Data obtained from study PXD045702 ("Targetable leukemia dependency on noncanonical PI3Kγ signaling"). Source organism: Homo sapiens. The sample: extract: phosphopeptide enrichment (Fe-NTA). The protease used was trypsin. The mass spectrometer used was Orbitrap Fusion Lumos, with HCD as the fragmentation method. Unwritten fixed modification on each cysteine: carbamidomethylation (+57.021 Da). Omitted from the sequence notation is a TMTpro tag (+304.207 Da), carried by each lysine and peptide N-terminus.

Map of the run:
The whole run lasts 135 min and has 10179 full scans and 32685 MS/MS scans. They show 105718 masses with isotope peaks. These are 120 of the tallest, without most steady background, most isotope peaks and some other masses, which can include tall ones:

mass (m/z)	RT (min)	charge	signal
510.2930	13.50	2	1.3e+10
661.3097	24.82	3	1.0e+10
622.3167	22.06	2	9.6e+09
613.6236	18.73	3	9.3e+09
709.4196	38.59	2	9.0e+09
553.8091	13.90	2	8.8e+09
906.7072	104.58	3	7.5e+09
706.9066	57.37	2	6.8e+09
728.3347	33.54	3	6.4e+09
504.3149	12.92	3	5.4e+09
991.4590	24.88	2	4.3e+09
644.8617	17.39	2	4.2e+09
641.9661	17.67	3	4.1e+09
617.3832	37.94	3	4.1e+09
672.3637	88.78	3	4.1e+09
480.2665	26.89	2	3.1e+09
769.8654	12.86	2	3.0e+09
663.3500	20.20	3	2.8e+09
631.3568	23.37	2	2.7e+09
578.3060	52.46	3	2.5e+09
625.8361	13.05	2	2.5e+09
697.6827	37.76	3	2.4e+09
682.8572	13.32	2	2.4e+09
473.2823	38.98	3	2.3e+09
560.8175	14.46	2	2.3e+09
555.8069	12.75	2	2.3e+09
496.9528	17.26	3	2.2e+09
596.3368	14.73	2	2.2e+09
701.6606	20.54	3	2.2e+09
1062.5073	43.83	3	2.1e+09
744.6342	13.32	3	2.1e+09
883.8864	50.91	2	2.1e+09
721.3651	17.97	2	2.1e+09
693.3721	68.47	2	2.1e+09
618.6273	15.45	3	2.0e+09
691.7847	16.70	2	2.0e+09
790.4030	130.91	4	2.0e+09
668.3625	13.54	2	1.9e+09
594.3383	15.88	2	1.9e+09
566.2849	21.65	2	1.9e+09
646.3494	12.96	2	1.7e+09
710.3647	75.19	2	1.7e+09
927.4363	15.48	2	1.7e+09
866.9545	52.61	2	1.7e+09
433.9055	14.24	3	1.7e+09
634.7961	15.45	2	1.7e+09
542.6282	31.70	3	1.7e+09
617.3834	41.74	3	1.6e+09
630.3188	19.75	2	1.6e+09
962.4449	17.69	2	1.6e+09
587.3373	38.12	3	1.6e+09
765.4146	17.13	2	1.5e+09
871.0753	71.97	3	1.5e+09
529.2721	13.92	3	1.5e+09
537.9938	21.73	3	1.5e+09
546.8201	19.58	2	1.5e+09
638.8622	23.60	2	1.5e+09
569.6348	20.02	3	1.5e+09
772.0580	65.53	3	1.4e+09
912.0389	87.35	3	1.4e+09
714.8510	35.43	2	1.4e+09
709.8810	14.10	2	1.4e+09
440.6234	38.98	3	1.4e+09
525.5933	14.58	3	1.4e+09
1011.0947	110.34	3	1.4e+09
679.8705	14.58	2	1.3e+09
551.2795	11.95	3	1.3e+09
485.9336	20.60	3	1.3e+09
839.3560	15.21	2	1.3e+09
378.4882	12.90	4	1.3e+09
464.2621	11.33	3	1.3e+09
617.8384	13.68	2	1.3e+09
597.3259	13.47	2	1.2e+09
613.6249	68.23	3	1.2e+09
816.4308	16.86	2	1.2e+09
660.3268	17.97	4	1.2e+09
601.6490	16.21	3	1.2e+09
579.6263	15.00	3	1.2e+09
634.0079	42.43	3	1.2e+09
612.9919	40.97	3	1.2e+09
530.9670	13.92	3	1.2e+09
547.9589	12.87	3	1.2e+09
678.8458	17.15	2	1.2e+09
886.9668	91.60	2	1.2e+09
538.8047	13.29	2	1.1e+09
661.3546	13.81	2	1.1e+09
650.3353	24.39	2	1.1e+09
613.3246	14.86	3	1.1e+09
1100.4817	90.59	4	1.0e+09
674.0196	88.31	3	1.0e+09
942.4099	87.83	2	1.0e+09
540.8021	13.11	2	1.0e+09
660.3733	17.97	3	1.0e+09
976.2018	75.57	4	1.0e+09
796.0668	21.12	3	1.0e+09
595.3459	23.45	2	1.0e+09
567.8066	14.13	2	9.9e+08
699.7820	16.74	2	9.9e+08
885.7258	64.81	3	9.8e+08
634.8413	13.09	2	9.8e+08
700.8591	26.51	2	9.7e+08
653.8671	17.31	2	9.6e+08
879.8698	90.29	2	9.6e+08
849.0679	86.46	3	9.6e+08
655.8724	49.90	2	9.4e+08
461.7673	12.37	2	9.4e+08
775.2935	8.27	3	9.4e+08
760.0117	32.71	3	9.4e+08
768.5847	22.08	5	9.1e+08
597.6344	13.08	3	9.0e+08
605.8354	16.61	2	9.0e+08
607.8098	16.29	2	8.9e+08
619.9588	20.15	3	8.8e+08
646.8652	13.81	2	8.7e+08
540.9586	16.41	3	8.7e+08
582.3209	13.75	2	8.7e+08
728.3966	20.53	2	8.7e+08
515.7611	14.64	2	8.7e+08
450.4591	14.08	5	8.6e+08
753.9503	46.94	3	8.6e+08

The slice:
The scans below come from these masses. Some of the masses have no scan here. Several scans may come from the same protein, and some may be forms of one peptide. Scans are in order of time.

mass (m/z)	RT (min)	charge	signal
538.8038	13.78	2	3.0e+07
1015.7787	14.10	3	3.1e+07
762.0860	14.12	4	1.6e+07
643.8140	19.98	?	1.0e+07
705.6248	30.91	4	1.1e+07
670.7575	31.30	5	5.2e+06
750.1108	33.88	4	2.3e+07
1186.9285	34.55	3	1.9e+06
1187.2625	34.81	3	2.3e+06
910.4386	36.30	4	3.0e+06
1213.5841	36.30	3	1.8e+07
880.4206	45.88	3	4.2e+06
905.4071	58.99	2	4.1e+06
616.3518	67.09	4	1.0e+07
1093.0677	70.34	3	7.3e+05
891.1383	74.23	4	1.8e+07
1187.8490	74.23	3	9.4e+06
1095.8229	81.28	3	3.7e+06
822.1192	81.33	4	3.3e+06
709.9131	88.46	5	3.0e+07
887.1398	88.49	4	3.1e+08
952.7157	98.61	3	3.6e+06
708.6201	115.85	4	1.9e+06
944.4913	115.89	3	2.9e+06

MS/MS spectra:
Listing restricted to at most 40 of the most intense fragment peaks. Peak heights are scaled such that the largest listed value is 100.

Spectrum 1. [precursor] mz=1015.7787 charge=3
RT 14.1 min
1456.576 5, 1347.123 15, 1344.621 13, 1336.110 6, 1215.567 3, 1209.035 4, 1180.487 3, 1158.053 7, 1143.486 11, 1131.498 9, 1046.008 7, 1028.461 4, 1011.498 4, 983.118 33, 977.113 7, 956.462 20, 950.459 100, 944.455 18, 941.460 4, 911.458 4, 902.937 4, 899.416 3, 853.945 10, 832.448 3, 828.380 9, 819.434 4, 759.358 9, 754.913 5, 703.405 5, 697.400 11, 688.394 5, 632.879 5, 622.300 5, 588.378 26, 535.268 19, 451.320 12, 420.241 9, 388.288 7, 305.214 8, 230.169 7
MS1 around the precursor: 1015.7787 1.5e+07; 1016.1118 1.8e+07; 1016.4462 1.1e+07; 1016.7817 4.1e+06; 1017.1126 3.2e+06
Matched peaks:
451.320	y_1 +K
588.378	y_2 +H
703.405	y_3 +D
832.448	y_4 +E
632.879	y_5(2+) +K
697.400	y_6(2+) +E
754.913	y_7(2+) +D
819.434	y_8(2+) +E
902.937	y_9(2+) +S(+79.97)
420.241	b_1 +D
535.268	b_2 +D
622.300	b_3 +S
759.358	b_4 +H
688.394	y_6-18(2+)
853.945	y_9-98(2+)
911.458	y_10-98(2+)
1011.498	y_12-98(2+)
828.380	b_5-98
899.416	b_6-98
1028.461	b_7-98
1143.486	b_8-98
1180.487	b_15-98(2+)
983.118	prec-98(3+)
305.214	cleaved tag
Leading candidate: DDSHS(+79.97)AEDS(+79.97)EDEKEDHK
Estimated probability: 99%

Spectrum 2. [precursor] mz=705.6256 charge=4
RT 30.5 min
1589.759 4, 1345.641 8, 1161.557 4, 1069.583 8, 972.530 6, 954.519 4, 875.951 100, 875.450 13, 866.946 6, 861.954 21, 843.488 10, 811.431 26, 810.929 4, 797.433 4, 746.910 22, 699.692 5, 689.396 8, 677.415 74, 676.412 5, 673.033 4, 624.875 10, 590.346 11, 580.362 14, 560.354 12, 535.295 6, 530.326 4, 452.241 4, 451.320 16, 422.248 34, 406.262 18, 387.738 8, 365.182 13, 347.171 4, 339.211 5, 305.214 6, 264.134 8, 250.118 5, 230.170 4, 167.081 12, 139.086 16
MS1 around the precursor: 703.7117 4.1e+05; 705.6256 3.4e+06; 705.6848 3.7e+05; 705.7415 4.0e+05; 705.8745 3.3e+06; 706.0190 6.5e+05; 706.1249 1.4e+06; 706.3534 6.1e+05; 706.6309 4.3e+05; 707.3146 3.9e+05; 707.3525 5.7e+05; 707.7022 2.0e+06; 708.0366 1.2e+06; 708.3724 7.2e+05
Matched peaks:
451.320	y_1 +K
580.362	y_2 +E
677.415	y_3 +P
339.211	y_3(2+)
387.738	y_4(2+) +P
843.488	y_5 +S(-18.01)
422.248	y_5(2+)
972.530	y_6 +E
1069.583	y_7 +P
535.295	y_7(2+)
406.262	b_1 +T
590.346	b_3 +PS
560.354	b_5(2+) +PK
624.875	b_6(2+) +E
689.396	b_7(2+) +E
746.910	b_8(2+) +D
811.431	b_9(2+) +E
875.951	b_10(2+) +E
954.519	y_6-18
866.946	b_10-18(2+)
139.086	int. S(-18.01)P-28
167.081	int. S(-18.01)P
264.134	int. S(-18.01)PP
305.214	cleaved tag
Leading candidate: TPSPKEEDEEPES(-18.01)PPEK
Estimated probability: 90%

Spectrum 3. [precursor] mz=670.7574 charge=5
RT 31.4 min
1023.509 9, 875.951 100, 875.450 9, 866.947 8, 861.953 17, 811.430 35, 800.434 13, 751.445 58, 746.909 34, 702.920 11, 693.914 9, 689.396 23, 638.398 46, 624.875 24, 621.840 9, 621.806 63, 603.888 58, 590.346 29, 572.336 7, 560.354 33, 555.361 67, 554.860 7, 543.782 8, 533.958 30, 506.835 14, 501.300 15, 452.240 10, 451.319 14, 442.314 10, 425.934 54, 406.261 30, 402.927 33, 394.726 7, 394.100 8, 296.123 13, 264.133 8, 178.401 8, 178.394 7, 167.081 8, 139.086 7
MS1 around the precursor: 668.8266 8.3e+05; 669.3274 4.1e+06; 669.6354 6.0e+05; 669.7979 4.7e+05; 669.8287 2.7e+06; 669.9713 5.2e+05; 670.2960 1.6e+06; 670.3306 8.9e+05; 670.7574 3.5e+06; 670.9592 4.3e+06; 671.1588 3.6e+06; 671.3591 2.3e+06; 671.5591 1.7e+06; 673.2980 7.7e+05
Compared with scan 2, the neutral mass is about 530.28 Da heavier. Shared peaks include scan 2's b_3, b_5(2+), b_6(2+), b_7(2+), b_8(2+), b_9(2+), b_10(2+) and y_1. Moved by the same mass, divided by the ion's charge: that scan's y_7(2+) to 800.434 (y_8(2+) here).
Matched peaks:
451.319	y_1 +K
442.314	y_2(2+) +K
506.835	y_3(2+) +E
555.361	y_4(2+) +P
603.888	y_5(2+) +P
402.927	y_5(3+)
800.434	y_8(2+) +PES(+79.97)
533.958	y_8(3+)
406.261	b_1 +T
590.346	b_3 +PS
560.354	b_5(2+) +PK
624.875	b_6(2+) +E
689.396	b_7(2+) +E
746.909	b_8(2+) +D
811.430	b_9(2+) +E
875.951	b_10(2+) +E
638.398	y_6-98(2+)
702.920	y_7-98(2+)
751.445	y_8-98(2+)
572.336	b_3-18
866.947	b_10-18(2+)
1023.509	b_13-98(2+)
394.100	int. PES(+79.97)
Leading candidate: TPSPKEEDEEPES(+79.97)PPEKK
Estimated probability: 99%

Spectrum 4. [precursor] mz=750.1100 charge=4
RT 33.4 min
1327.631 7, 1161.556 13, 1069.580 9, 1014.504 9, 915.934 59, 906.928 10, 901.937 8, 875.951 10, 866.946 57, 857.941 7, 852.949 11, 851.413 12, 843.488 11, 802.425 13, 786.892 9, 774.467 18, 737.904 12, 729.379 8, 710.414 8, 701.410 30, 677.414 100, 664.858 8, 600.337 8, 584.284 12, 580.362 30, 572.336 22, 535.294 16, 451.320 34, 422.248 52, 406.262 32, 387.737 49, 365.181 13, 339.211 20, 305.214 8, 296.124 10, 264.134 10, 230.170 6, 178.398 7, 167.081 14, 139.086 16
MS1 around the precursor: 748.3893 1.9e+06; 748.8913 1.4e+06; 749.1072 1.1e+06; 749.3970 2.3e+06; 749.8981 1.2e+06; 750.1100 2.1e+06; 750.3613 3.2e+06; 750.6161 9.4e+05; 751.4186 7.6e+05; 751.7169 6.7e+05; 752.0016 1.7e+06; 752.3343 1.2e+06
Relative to scan 2, this peptide measures about 177.94 Da heavier. The peaks in common include scan 2's b_1, y_1, y_2, y_3, y_3(2+) and y_4(2+).
Matched peaks:
451.320	y_1 +K
580.362	y_2 +E
677.414	y_3 +P
339.211	y_3(2+)
774.467	y_4 +P
387.737	y_4(2+)
584.284	y_7(2+) +PES(+79.97)
406.262	b_1 +T
600.337	b_5(2+)
664.858	b_6(2+) +E
729.379	b_7(2+) +E
786.892	b_8(2+) +D
851.413	b_9(2+) +E
915.934	b_10(2+) +E
843.488	y_5-98
422.248	y_5-98(2+)
1069.580	y_7-98
535.294	y_7-98(2+)
572.336	b_3-98
737.904	b_8-98(2+)
802.425	b_9-98(2+)
866.946	b_10-98(2+)
906.928	b_10-18(2+)
305.214	cleaved tag
Leading candidate: TPS(+79.97)PKEEDEEPES(+79.97)PPEK
Estimated probability: 98%

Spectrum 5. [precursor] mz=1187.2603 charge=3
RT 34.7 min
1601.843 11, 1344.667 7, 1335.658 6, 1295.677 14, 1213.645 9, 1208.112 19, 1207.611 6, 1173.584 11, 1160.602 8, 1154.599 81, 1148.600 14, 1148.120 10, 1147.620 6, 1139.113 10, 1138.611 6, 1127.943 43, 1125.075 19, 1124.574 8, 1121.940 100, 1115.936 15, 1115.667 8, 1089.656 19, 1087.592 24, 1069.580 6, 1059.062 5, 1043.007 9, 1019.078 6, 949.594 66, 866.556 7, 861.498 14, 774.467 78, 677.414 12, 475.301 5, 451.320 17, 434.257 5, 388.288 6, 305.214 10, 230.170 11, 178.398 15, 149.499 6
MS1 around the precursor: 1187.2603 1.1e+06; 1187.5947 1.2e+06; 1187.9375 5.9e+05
Matched peaks:
451.320	y_1 +K
677.414	y_3 +PE
774.467	y_4 +P
861.498	y_5 +S
1087.592	y_7 +PE
1124.574	y_14(2+)
434.257	b_1 +E
866.556	b_2 +K
1069.580	y_7-18
1207.611	y_16-98(2+)
949.594	b_3-98
475.301	b_3-98(2+)
1213.645	b_5-98
305.214	cleaved tag
1125.075	y_14(2+) 13C
1208.112	y_16-98(2+) 13C
Leading candidate: EKT(+79.97)PS(+79.97)PKEEDEEPESPPEK with an M+1 precursor
Estimated probability: 99%

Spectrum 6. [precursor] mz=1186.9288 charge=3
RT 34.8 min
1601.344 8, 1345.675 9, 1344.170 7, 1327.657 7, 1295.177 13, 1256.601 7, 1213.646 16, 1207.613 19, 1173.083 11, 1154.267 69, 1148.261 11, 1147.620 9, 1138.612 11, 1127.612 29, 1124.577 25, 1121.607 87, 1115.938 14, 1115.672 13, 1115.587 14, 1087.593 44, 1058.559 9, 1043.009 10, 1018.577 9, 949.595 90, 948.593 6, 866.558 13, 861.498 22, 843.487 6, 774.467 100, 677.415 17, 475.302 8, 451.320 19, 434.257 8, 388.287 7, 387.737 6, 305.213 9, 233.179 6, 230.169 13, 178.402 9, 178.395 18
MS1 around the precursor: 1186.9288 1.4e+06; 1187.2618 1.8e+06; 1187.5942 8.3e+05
Against scan 4, the neutral mass is about 561.35 Da heavier. Shared peaks include that scan's y_1, y_3, y_4 and y_4(2+).
Matched peaks:
451.320	y_1 +K
677.415	y_3 +PE
774.467	y_4 +P
387.737	y_4(2+)
861.498	y_5 +S
1087.593	y_7 +PE
1345.675	y_9 +EE
1124.577	y_14(2+)
1256.601	y_16(2+) +PS(+79.97)
434.257	b_1 +E
866.558	b_2 +K
843.487	y_5-18
1327.657	y_9-18
1207.613	y_16-98(2+)
949.595	b_3-98
475.302	b_3-98(2+)
1213.646	b_5-98
1058.559	b_10-98(2+)
1344.170	b_15-98(2+)
1154.267	prec-98(3+)
305.213	cleaved tag
Leading candidate: EKT(+79.97)PS(+79.97)PKEEDEEPESPPEK
Estimated probability: 99%

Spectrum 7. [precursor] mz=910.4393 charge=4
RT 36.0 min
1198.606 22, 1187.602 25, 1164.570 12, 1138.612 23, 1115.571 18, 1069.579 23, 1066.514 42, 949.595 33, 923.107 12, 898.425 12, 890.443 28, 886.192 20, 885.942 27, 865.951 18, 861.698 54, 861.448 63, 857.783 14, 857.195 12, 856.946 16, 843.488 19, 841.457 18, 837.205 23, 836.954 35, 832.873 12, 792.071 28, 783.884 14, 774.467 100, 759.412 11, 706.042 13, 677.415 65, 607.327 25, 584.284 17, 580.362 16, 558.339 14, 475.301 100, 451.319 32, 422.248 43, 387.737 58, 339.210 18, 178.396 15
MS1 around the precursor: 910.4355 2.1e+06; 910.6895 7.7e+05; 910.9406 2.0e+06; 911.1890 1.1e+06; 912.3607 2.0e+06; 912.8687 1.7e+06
Against scan 6, the neutral mass is about 79.96 Da heavier. Recurring here: scan 6's y_1, y_3, y_4 and y_4(2+). Shifted by that mass, divided by the ion's charge: scan 6's y_14(2+) to 1164.570.
Matched peaks:
451.319	y_1 +K
580.362	y_2 +E
677.415	y_3 +P
339.210	y_3(2+)
774.467	y_4 +P
387.737	y_4(2+)
584.284	y_7(2+) +PES(+79.97)
1164.570	y_14(2+)
843.488	y_5-98
422.248	y_5-98(2+)
1069.579	y_7-98
1115.571	y_14-98(2+)
949.595	b_3-98
475.301	b_3-98(2+)
607.327	b_5-98(2+)
1187.602	b_12-98(2+)
885.942	prec-98(4+)
886.192	prec-98(4+) 13C
Leading candidate: EKT(+79.97)PS(+79.97)PKEEDEEPES(+79.97)PPEK
Estimated probability: 95%

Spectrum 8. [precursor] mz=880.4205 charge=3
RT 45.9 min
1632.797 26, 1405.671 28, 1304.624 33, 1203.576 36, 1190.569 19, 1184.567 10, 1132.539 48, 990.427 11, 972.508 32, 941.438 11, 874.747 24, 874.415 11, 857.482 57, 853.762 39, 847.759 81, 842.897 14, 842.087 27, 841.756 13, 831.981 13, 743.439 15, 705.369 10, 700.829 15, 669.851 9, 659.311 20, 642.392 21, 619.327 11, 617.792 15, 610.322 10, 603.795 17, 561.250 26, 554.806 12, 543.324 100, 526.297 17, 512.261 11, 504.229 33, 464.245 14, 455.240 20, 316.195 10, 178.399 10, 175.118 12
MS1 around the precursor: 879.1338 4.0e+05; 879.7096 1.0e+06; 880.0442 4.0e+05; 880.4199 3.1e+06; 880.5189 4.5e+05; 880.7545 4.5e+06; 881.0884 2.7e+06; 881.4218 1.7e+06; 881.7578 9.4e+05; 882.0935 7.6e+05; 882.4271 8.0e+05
Matched peaks:
175.118	y_1 +R
543.324	y_5
642.392	y_6 +V
743.439	y_7 +T
857.482	y_8 +N
972.508	y_9 +D
1132.539	y_10 +C
1203.576	y_11 +A
1304.624	y_12 +T
1405.671	y_13 +T
1632.797	y_15 +NL
874.415	y_16(2+) +D
504.229	b_5(2+)
561.250	b_6(2+) +N
617.792	b_7(2+) +L
526.297	y_5-17
316.195	b_3-98(2+)
990.427	b_5-17
455.240	b_5-98(2+)
512.261	b_6-98(2+)
619.327	b_8-98(2+)
659.311	b_8-18(2+)
669.851	b_9-98(2+)
705.369	b_10-98(2+)
842.897	b_12-98(2+)
847.759	prec-98(3+)
874.747	prec-17(3+)
Leading candidate: T(+79.97)RSYDNLTTACDNTVPLASR
Estimated probability: 65%
Other candidates: TRS(+79.97)YDNLTTACDNTVPLASR [35%]
The fragments leave the site open.

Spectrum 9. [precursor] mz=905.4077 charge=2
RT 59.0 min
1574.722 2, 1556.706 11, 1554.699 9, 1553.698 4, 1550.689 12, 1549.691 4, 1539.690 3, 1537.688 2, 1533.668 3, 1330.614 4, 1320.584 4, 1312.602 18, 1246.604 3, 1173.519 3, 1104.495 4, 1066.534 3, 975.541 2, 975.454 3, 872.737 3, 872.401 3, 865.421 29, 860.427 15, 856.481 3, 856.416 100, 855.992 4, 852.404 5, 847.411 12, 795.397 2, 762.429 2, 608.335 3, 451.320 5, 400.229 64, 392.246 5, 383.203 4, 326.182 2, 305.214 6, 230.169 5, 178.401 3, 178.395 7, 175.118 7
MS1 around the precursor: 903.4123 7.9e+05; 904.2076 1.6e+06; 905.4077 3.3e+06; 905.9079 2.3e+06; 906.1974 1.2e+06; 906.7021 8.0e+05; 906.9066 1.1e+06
Matched peaks:
175.118	y_1 +R
400.229	y_4 +GPA
860.427	y_8
975.454	y_9 +D
1104.495	y_10 +E
392.246	b_1 +S
326.182	y_3-17
383.203	y_4-17
1173.519	y_11-98
1320.584	y_12-98
608.335	b_3-98
852.404	b_5-98
1066.534	b_7-98
1312.602	b_9-98
856.416	prec-98(2+)
305.214	cleaved tag
Leading candidate: SFS(+79.97)EDTLMDGPAR
Estimated probability: 98%

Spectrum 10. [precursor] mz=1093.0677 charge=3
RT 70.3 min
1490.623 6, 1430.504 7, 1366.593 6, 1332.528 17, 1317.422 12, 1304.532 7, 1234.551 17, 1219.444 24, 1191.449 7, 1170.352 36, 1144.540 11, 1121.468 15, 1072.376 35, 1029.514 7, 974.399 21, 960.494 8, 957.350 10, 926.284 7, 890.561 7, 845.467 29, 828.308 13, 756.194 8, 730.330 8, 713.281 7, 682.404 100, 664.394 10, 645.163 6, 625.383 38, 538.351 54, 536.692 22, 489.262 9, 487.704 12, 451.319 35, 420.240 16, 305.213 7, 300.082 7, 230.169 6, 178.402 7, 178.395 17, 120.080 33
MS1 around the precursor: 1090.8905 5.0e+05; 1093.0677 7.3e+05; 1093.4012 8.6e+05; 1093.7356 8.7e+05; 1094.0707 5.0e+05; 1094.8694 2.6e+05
Matched peaks:
451.319	y_1 +K
538.351	y_2 +S
625.383	y_3 +S
682.404	y_4 +G
845.467	y_5 +Y
960.494	y_6 +D
420.240	b_1 +D
926.284	b_5
1170.352	b_7 +ED
1317.422	b_8 +F
1430.504	b_9 +L
664.394	y_4-18
1029.514	y_7-98
1144.540	y_8-98
489.262	b_2-98
713.281	b_4-98
828.308	b_5-98
957.350	b_6-98
1072.376	b_7-98
1219.444	b_8-98
1332.528	b_9-98
120.080	Imm-F
305.213	cleaved tag
Leading candidate: DS(+79.97)GS(+79.97)DEDFLMEDDDDS(+79.97)DYGSSK
Estimated probability: 98%

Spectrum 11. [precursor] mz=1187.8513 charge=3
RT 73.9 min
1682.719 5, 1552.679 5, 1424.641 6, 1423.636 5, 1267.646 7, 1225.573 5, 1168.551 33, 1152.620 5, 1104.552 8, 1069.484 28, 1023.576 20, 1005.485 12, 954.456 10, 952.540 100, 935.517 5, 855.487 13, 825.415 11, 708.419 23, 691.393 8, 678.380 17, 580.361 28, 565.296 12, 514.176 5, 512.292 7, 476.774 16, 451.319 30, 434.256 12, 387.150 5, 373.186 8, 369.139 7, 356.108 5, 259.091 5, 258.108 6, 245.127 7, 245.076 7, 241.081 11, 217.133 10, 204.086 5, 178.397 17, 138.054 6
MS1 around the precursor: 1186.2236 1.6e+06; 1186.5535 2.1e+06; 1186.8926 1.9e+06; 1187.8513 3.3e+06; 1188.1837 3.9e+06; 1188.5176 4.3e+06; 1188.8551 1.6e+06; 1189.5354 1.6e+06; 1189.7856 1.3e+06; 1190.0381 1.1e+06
Matched peaks:
451.319	y_1 +K
580.361	y_2 +E
708.419	y_3 +Q
855.487	y_4 +F
952.540	y_5 +P
476.774	y_5(2+)
1023.576	y_6 +A
512.292	y_6(2+)
1152.620	y_7 +E
1267.646	y_8 +D
434.256	b_1 +E
565.296	b_2 +M
678.380	b_3 +L
825.415	b_4 +M(+15.99)
954.456	b_5 +E
1069.484	b_6 +D
1168.551	b_7 +V
1225.573	b_8 +G
691.393	y_3-17
935.517	y_5-17
1005.485	b_6-64
1104.552	b_7-64
1423.636	b_10-98
1552.679	b_11-98
217.133	int. PF-28
241.081	int. EE-18
245.076	int. ED
245.127	int. PF
258.108	int. EQ
259.091	int. EE
369.139	int. EEQ-18
373.186	int. PFQ
387.150	int. EEQ
1424.641	b_10-98 13C
Leading candidate: EMLM(+15.99)EDVGS(+79.97)EEEQEEEDEAPFQEK
Estimated probability: 99%

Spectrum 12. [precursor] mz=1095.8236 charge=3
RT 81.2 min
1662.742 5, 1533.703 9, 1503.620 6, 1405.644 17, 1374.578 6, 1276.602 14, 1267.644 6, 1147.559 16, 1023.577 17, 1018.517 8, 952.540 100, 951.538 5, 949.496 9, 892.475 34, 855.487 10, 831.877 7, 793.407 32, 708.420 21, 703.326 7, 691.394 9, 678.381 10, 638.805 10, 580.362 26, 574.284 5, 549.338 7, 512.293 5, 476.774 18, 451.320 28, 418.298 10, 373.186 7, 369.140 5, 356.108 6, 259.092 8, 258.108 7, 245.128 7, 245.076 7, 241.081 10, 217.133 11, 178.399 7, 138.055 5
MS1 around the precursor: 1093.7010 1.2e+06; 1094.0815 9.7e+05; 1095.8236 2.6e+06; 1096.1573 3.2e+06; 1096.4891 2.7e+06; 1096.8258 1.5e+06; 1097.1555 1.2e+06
Against scan 11, the neutral mass is about 276.08 Da lighter. Recurring here: scan 11's y_2, y_3, y_4, y_5, y_5(2+), y_6, y_6(2+) and y_8. Shifted by that mass: scan 11's b_4 to 549.338 (b_2 here), b_5 to 678.381 (b_3 here), b_6 to 793.407 (b_4 here), b_7 to 892.475 (b_5 here), b_8 to 949.496 (b_6 here).
Matched peaks:
451.320	y_1 +K
580.362	y_2 +E
708.420	y_3 +Q
855.487	y_4 +F
952.540	y_5 +P
476.774	y_5(2+)
1023.577	y_6 +A
512.293	y_6(2+)
1267.644	y_8 +DE
418.298	b_1 +L
549.338	b_2 +M
678.381	b_3 +E
793.407	b_4 +D
892.475	b_5 +V
949.496	b_6 +G
1374.578	b_9 +S(+79.97)EE
1503.620	b_10 +E
691.394	y_3-17
1018.517	b_7-98
1147.559	b_8-98
1276.602	b_9-98
1405.644	b_10-98
1533.703	b_11-98
1662.742	b_12-98
217.133	int. PF-28
241.081	int. EE-18
245.076	int. ED
245.128	int. PF
258.108	int. EQ
259.092	int. EE
373.186	int. PFQ
Leading candidate: LMEDVGS(+79.97)EEEQEEEDEAPFQEK
Estimated probability: 99%

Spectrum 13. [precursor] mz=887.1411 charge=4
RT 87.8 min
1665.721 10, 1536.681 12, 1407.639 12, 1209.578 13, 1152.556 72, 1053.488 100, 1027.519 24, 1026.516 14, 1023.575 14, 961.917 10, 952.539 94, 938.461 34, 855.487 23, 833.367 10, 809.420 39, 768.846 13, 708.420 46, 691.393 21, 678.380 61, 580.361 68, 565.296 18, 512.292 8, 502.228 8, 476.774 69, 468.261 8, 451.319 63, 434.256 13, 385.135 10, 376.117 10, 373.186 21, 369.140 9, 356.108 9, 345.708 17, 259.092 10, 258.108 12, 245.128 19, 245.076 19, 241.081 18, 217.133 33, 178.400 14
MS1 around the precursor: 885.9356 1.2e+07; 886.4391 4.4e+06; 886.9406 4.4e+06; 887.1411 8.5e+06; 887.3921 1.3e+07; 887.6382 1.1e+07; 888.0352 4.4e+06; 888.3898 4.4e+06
Relative to scan 11, the neutral mass is about 16.00 Da lighter. Recurring here: that scan's y_1, y_2, y_3, y_4, y_5, y_5(2+), y_6 and y_6(2+). Shifted by that mass: scan 11's b_4 to 809.420, b_5 to 938.461, b_6 to 1053.488, b_7 to 1152.556, b_8 to 1209.578.
Matched peaks:
451.319	y_1 +K
580.361	y_2 +E
708.420	y_3 +Q
855.487	y_4 +F
952.539	y_5 +P
476.774	y_5(2+)
1023.575	y_6 +A
512.292	y_6(2+)
434.256	b_1 +E
565.296	b_2 +M
678.380	b_3 +L
809.420	b_4 +M
938.461	b_5 +E
1053.488	b_6 +D
1152.556	b_7 +V
1209.578	b_8 +G
691.393	y_3-17
345.708	y_3-18(2+)
468.261	y_5-17(2+)
1407.639	b_10-98
1536.681	b_11-98
1665.721	b_12-98
217.133	int. PF-28
241.081	int. EE-18
245.076	int. ED
245.128	int. PF
258.108	int. EQ
259.092	int. EE
373.186	int. PFQ
376.117	int. MED
502.228	int. PFQE
Leading candidate: EMLMEDVGS(+79.97)EEEQEEEDEAPFQEK
Estimated probability: 99%

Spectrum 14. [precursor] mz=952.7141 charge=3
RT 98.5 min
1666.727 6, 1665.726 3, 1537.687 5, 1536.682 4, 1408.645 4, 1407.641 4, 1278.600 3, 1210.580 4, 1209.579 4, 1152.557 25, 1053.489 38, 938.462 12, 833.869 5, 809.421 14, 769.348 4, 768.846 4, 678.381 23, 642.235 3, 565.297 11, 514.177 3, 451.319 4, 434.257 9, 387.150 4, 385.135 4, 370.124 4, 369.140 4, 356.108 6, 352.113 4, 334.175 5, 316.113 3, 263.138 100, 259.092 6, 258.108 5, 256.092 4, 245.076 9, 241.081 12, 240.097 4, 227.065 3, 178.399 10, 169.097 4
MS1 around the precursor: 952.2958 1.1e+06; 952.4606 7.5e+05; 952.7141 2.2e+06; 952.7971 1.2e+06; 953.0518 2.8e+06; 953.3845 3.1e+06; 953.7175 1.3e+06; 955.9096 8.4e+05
Compared with scan 13, this peptide measures about 689.41 Da lighter. Recurring here: scan 13's b_1, b_2, b_3, b_4, b_5, b_6, b_7 and b_8.
Matched peaks:
263.138	y_2 +PF
334.175	y_3 +A
434.257	b_1 +E
565.297	b_2 +M
678.381	b_3 +L
809.421	b_4 +M
938.462	b_5 +E
1053.489	b_6 +D
1152.557	b_7 +V
1209.579	b_8 +G
1278.600	b_9-98
1407.641	b_10-98
1536.682	b_11-98
1665.726	b_12-98
169.097	int. AP
227.065	int. ED-18
240.097	int. EQ-18
241.081	int. EE-18
245.076	int. ED
258.108	int. EQ
259.092	int. EE
316.113	int. DEA
369.140	int. EEQ-18
387.150	int. EEQ
1210.580	b_8 13C
1408.645	b_10-98 13C
1537.687	b_11-98 13C
1666.727	b_12-98 13C
Leading candidate: EMLMEDVGS(+79.97)EEEQEEEDEAPF
Estimated probability: 99%

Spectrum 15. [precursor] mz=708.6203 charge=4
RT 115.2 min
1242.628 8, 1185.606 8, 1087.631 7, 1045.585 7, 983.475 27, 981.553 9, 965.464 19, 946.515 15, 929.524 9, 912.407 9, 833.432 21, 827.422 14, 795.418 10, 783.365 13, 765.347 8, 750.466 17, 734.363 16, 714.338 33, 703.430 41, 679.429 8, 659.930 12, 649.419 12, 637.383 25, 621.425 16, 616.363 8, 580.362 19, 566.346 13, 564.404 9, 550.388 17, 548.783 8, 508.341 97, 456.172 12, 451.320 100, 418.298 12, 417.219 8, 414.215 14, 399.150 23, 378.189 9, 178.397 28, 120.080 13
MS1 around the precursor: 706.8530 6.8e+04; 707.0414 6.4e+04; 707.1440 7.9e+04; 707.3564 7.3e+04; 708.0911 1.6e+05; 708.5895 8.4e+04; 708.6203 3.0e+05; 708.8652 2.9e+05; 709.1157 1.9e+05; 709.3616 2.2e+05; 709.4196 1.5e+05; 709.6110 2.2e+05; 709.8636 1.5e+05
Matched peaks:
451.320	y_1 +K
508.341	y_2 +G
621.425	y_3 +L
981.553	y_7
795.418	y_13(2+)
714.338	b_3 +S(+79.97)LE
827.422	b_4 +L
1185.606	b_8
1242.628	b_9 +G
616.363	b_3-98
983.475	b_6-18
1087.631	b_8-98
399.150	int. PGED
Leading candidate: S(+79.97)LELSSLAGPGEDPLSADSLGK
Estimated probability: 90%

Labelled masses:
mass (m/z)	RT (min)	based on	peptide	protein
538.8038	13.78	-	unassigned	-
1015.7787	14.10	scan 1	DDSHS(+79.97)AEDS(+79.97)EDEKEDHK	NUCKS1
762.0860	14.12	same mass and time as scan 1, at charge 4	DDSHS(+79.97)AEDS(+79.97)EDEKEDHK	NUCKS1
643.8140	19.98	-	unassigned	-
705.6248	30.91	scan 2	TPSPKEEDEEPES(-18.01)PPEK	NUCKS1
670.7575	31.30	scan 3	TPSPKEEDEEPES(+79.97)PPEKK	NUCKS1
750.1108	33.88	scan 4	TPS(+79.97)PKEEDEEPES(+79.97)PPEK	NUCKS1
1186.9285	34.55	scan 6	EKT(+79.97)PS(+79.97)PKEEDEEPESPPEK	NUCKS1
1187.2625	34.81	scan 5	EKT(+79.97)PS(+79.97)PKEEDEEPESPPEK with an M+1 precursor	NUCKS1
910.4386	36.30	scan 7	EKT(+79.97)PS(+79.97)PKEEDEEPES(+79.97)PPEK	NUCKS1
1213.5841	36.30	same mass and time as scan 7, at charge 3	EKT(+79.97)PS(+79.97)PKEEDEEPES(+79.97)PPEK	NUCKS1
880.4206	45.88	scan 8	T(+79.97)RSYDNLTTACDNTVPLASR (site uncertain)	MTMR3
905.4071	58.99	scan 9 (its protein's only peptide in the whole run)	SFS(+79.97)EDTLMDGPAR	SH2D3A (rests on one peptide)
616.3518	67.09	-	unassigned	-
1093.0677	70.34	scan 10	DS(+79.97)GS(+79.97)DEDFLMEDDDDS(+79.97)DYGSSK	NUCKS1
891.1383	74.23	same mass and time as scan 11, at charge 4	EMLM(+15.99)EDVGS(+79.97)EEEQEEEDEAPFQEK	NUCKS1
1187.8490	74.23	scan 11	EMLM(+15.99)EDVGS(+79.97)EEEQEEEDEAPFQEK	NUCKS1
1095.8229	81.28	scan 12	LMEDVGS(+79.97)EEEQEEEDEAPFQEK	NUCKS1
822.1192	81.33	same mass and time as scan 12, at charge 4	LMEDVGS(+79.97)EEEQEEEDEAPFQEK	NUCKS1
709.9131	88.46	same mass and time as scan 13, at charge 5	EMLMEDVGS(+79.97)EEEQEEEDEAPFQEK	NUCKS1
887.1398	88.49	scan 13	EMLMEDVGS(+79.97)EEEQEEEDEAPFQEK	NUCKS1
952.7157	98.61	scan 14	EMLMEDVGS(+79.97)EEEQEEEDEAPF	NUCKS1
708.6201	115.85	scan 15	S(+79.97)LELSSLAGPGEDPLSADSLGK	MTMR3
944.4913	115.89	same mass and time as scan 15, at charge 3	S(+79.97)LELSSLAGPGEDPLSADSLGK	MTMR3

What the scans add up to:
- Scans 1, 2, 3, 4, 5, 6, 7, 10, 11, 12, 13 and 14: 8 peptides of Nuclear ubiquitous casein and cyclin-dependent kinase substrate 1 (NUCKS1, Q9H1E3). These scans cover residues 71-87, 105-150 and 200-219 of its 243 residues.
- Scans 8 and 15: 2 peptides of Phosphatidylinositol-3,5-bisphosphate 3-phosphatase MTMR3 (MTMR3, Q13615). These scans cover residues 611-630 and 647-668 of its 1198 residues.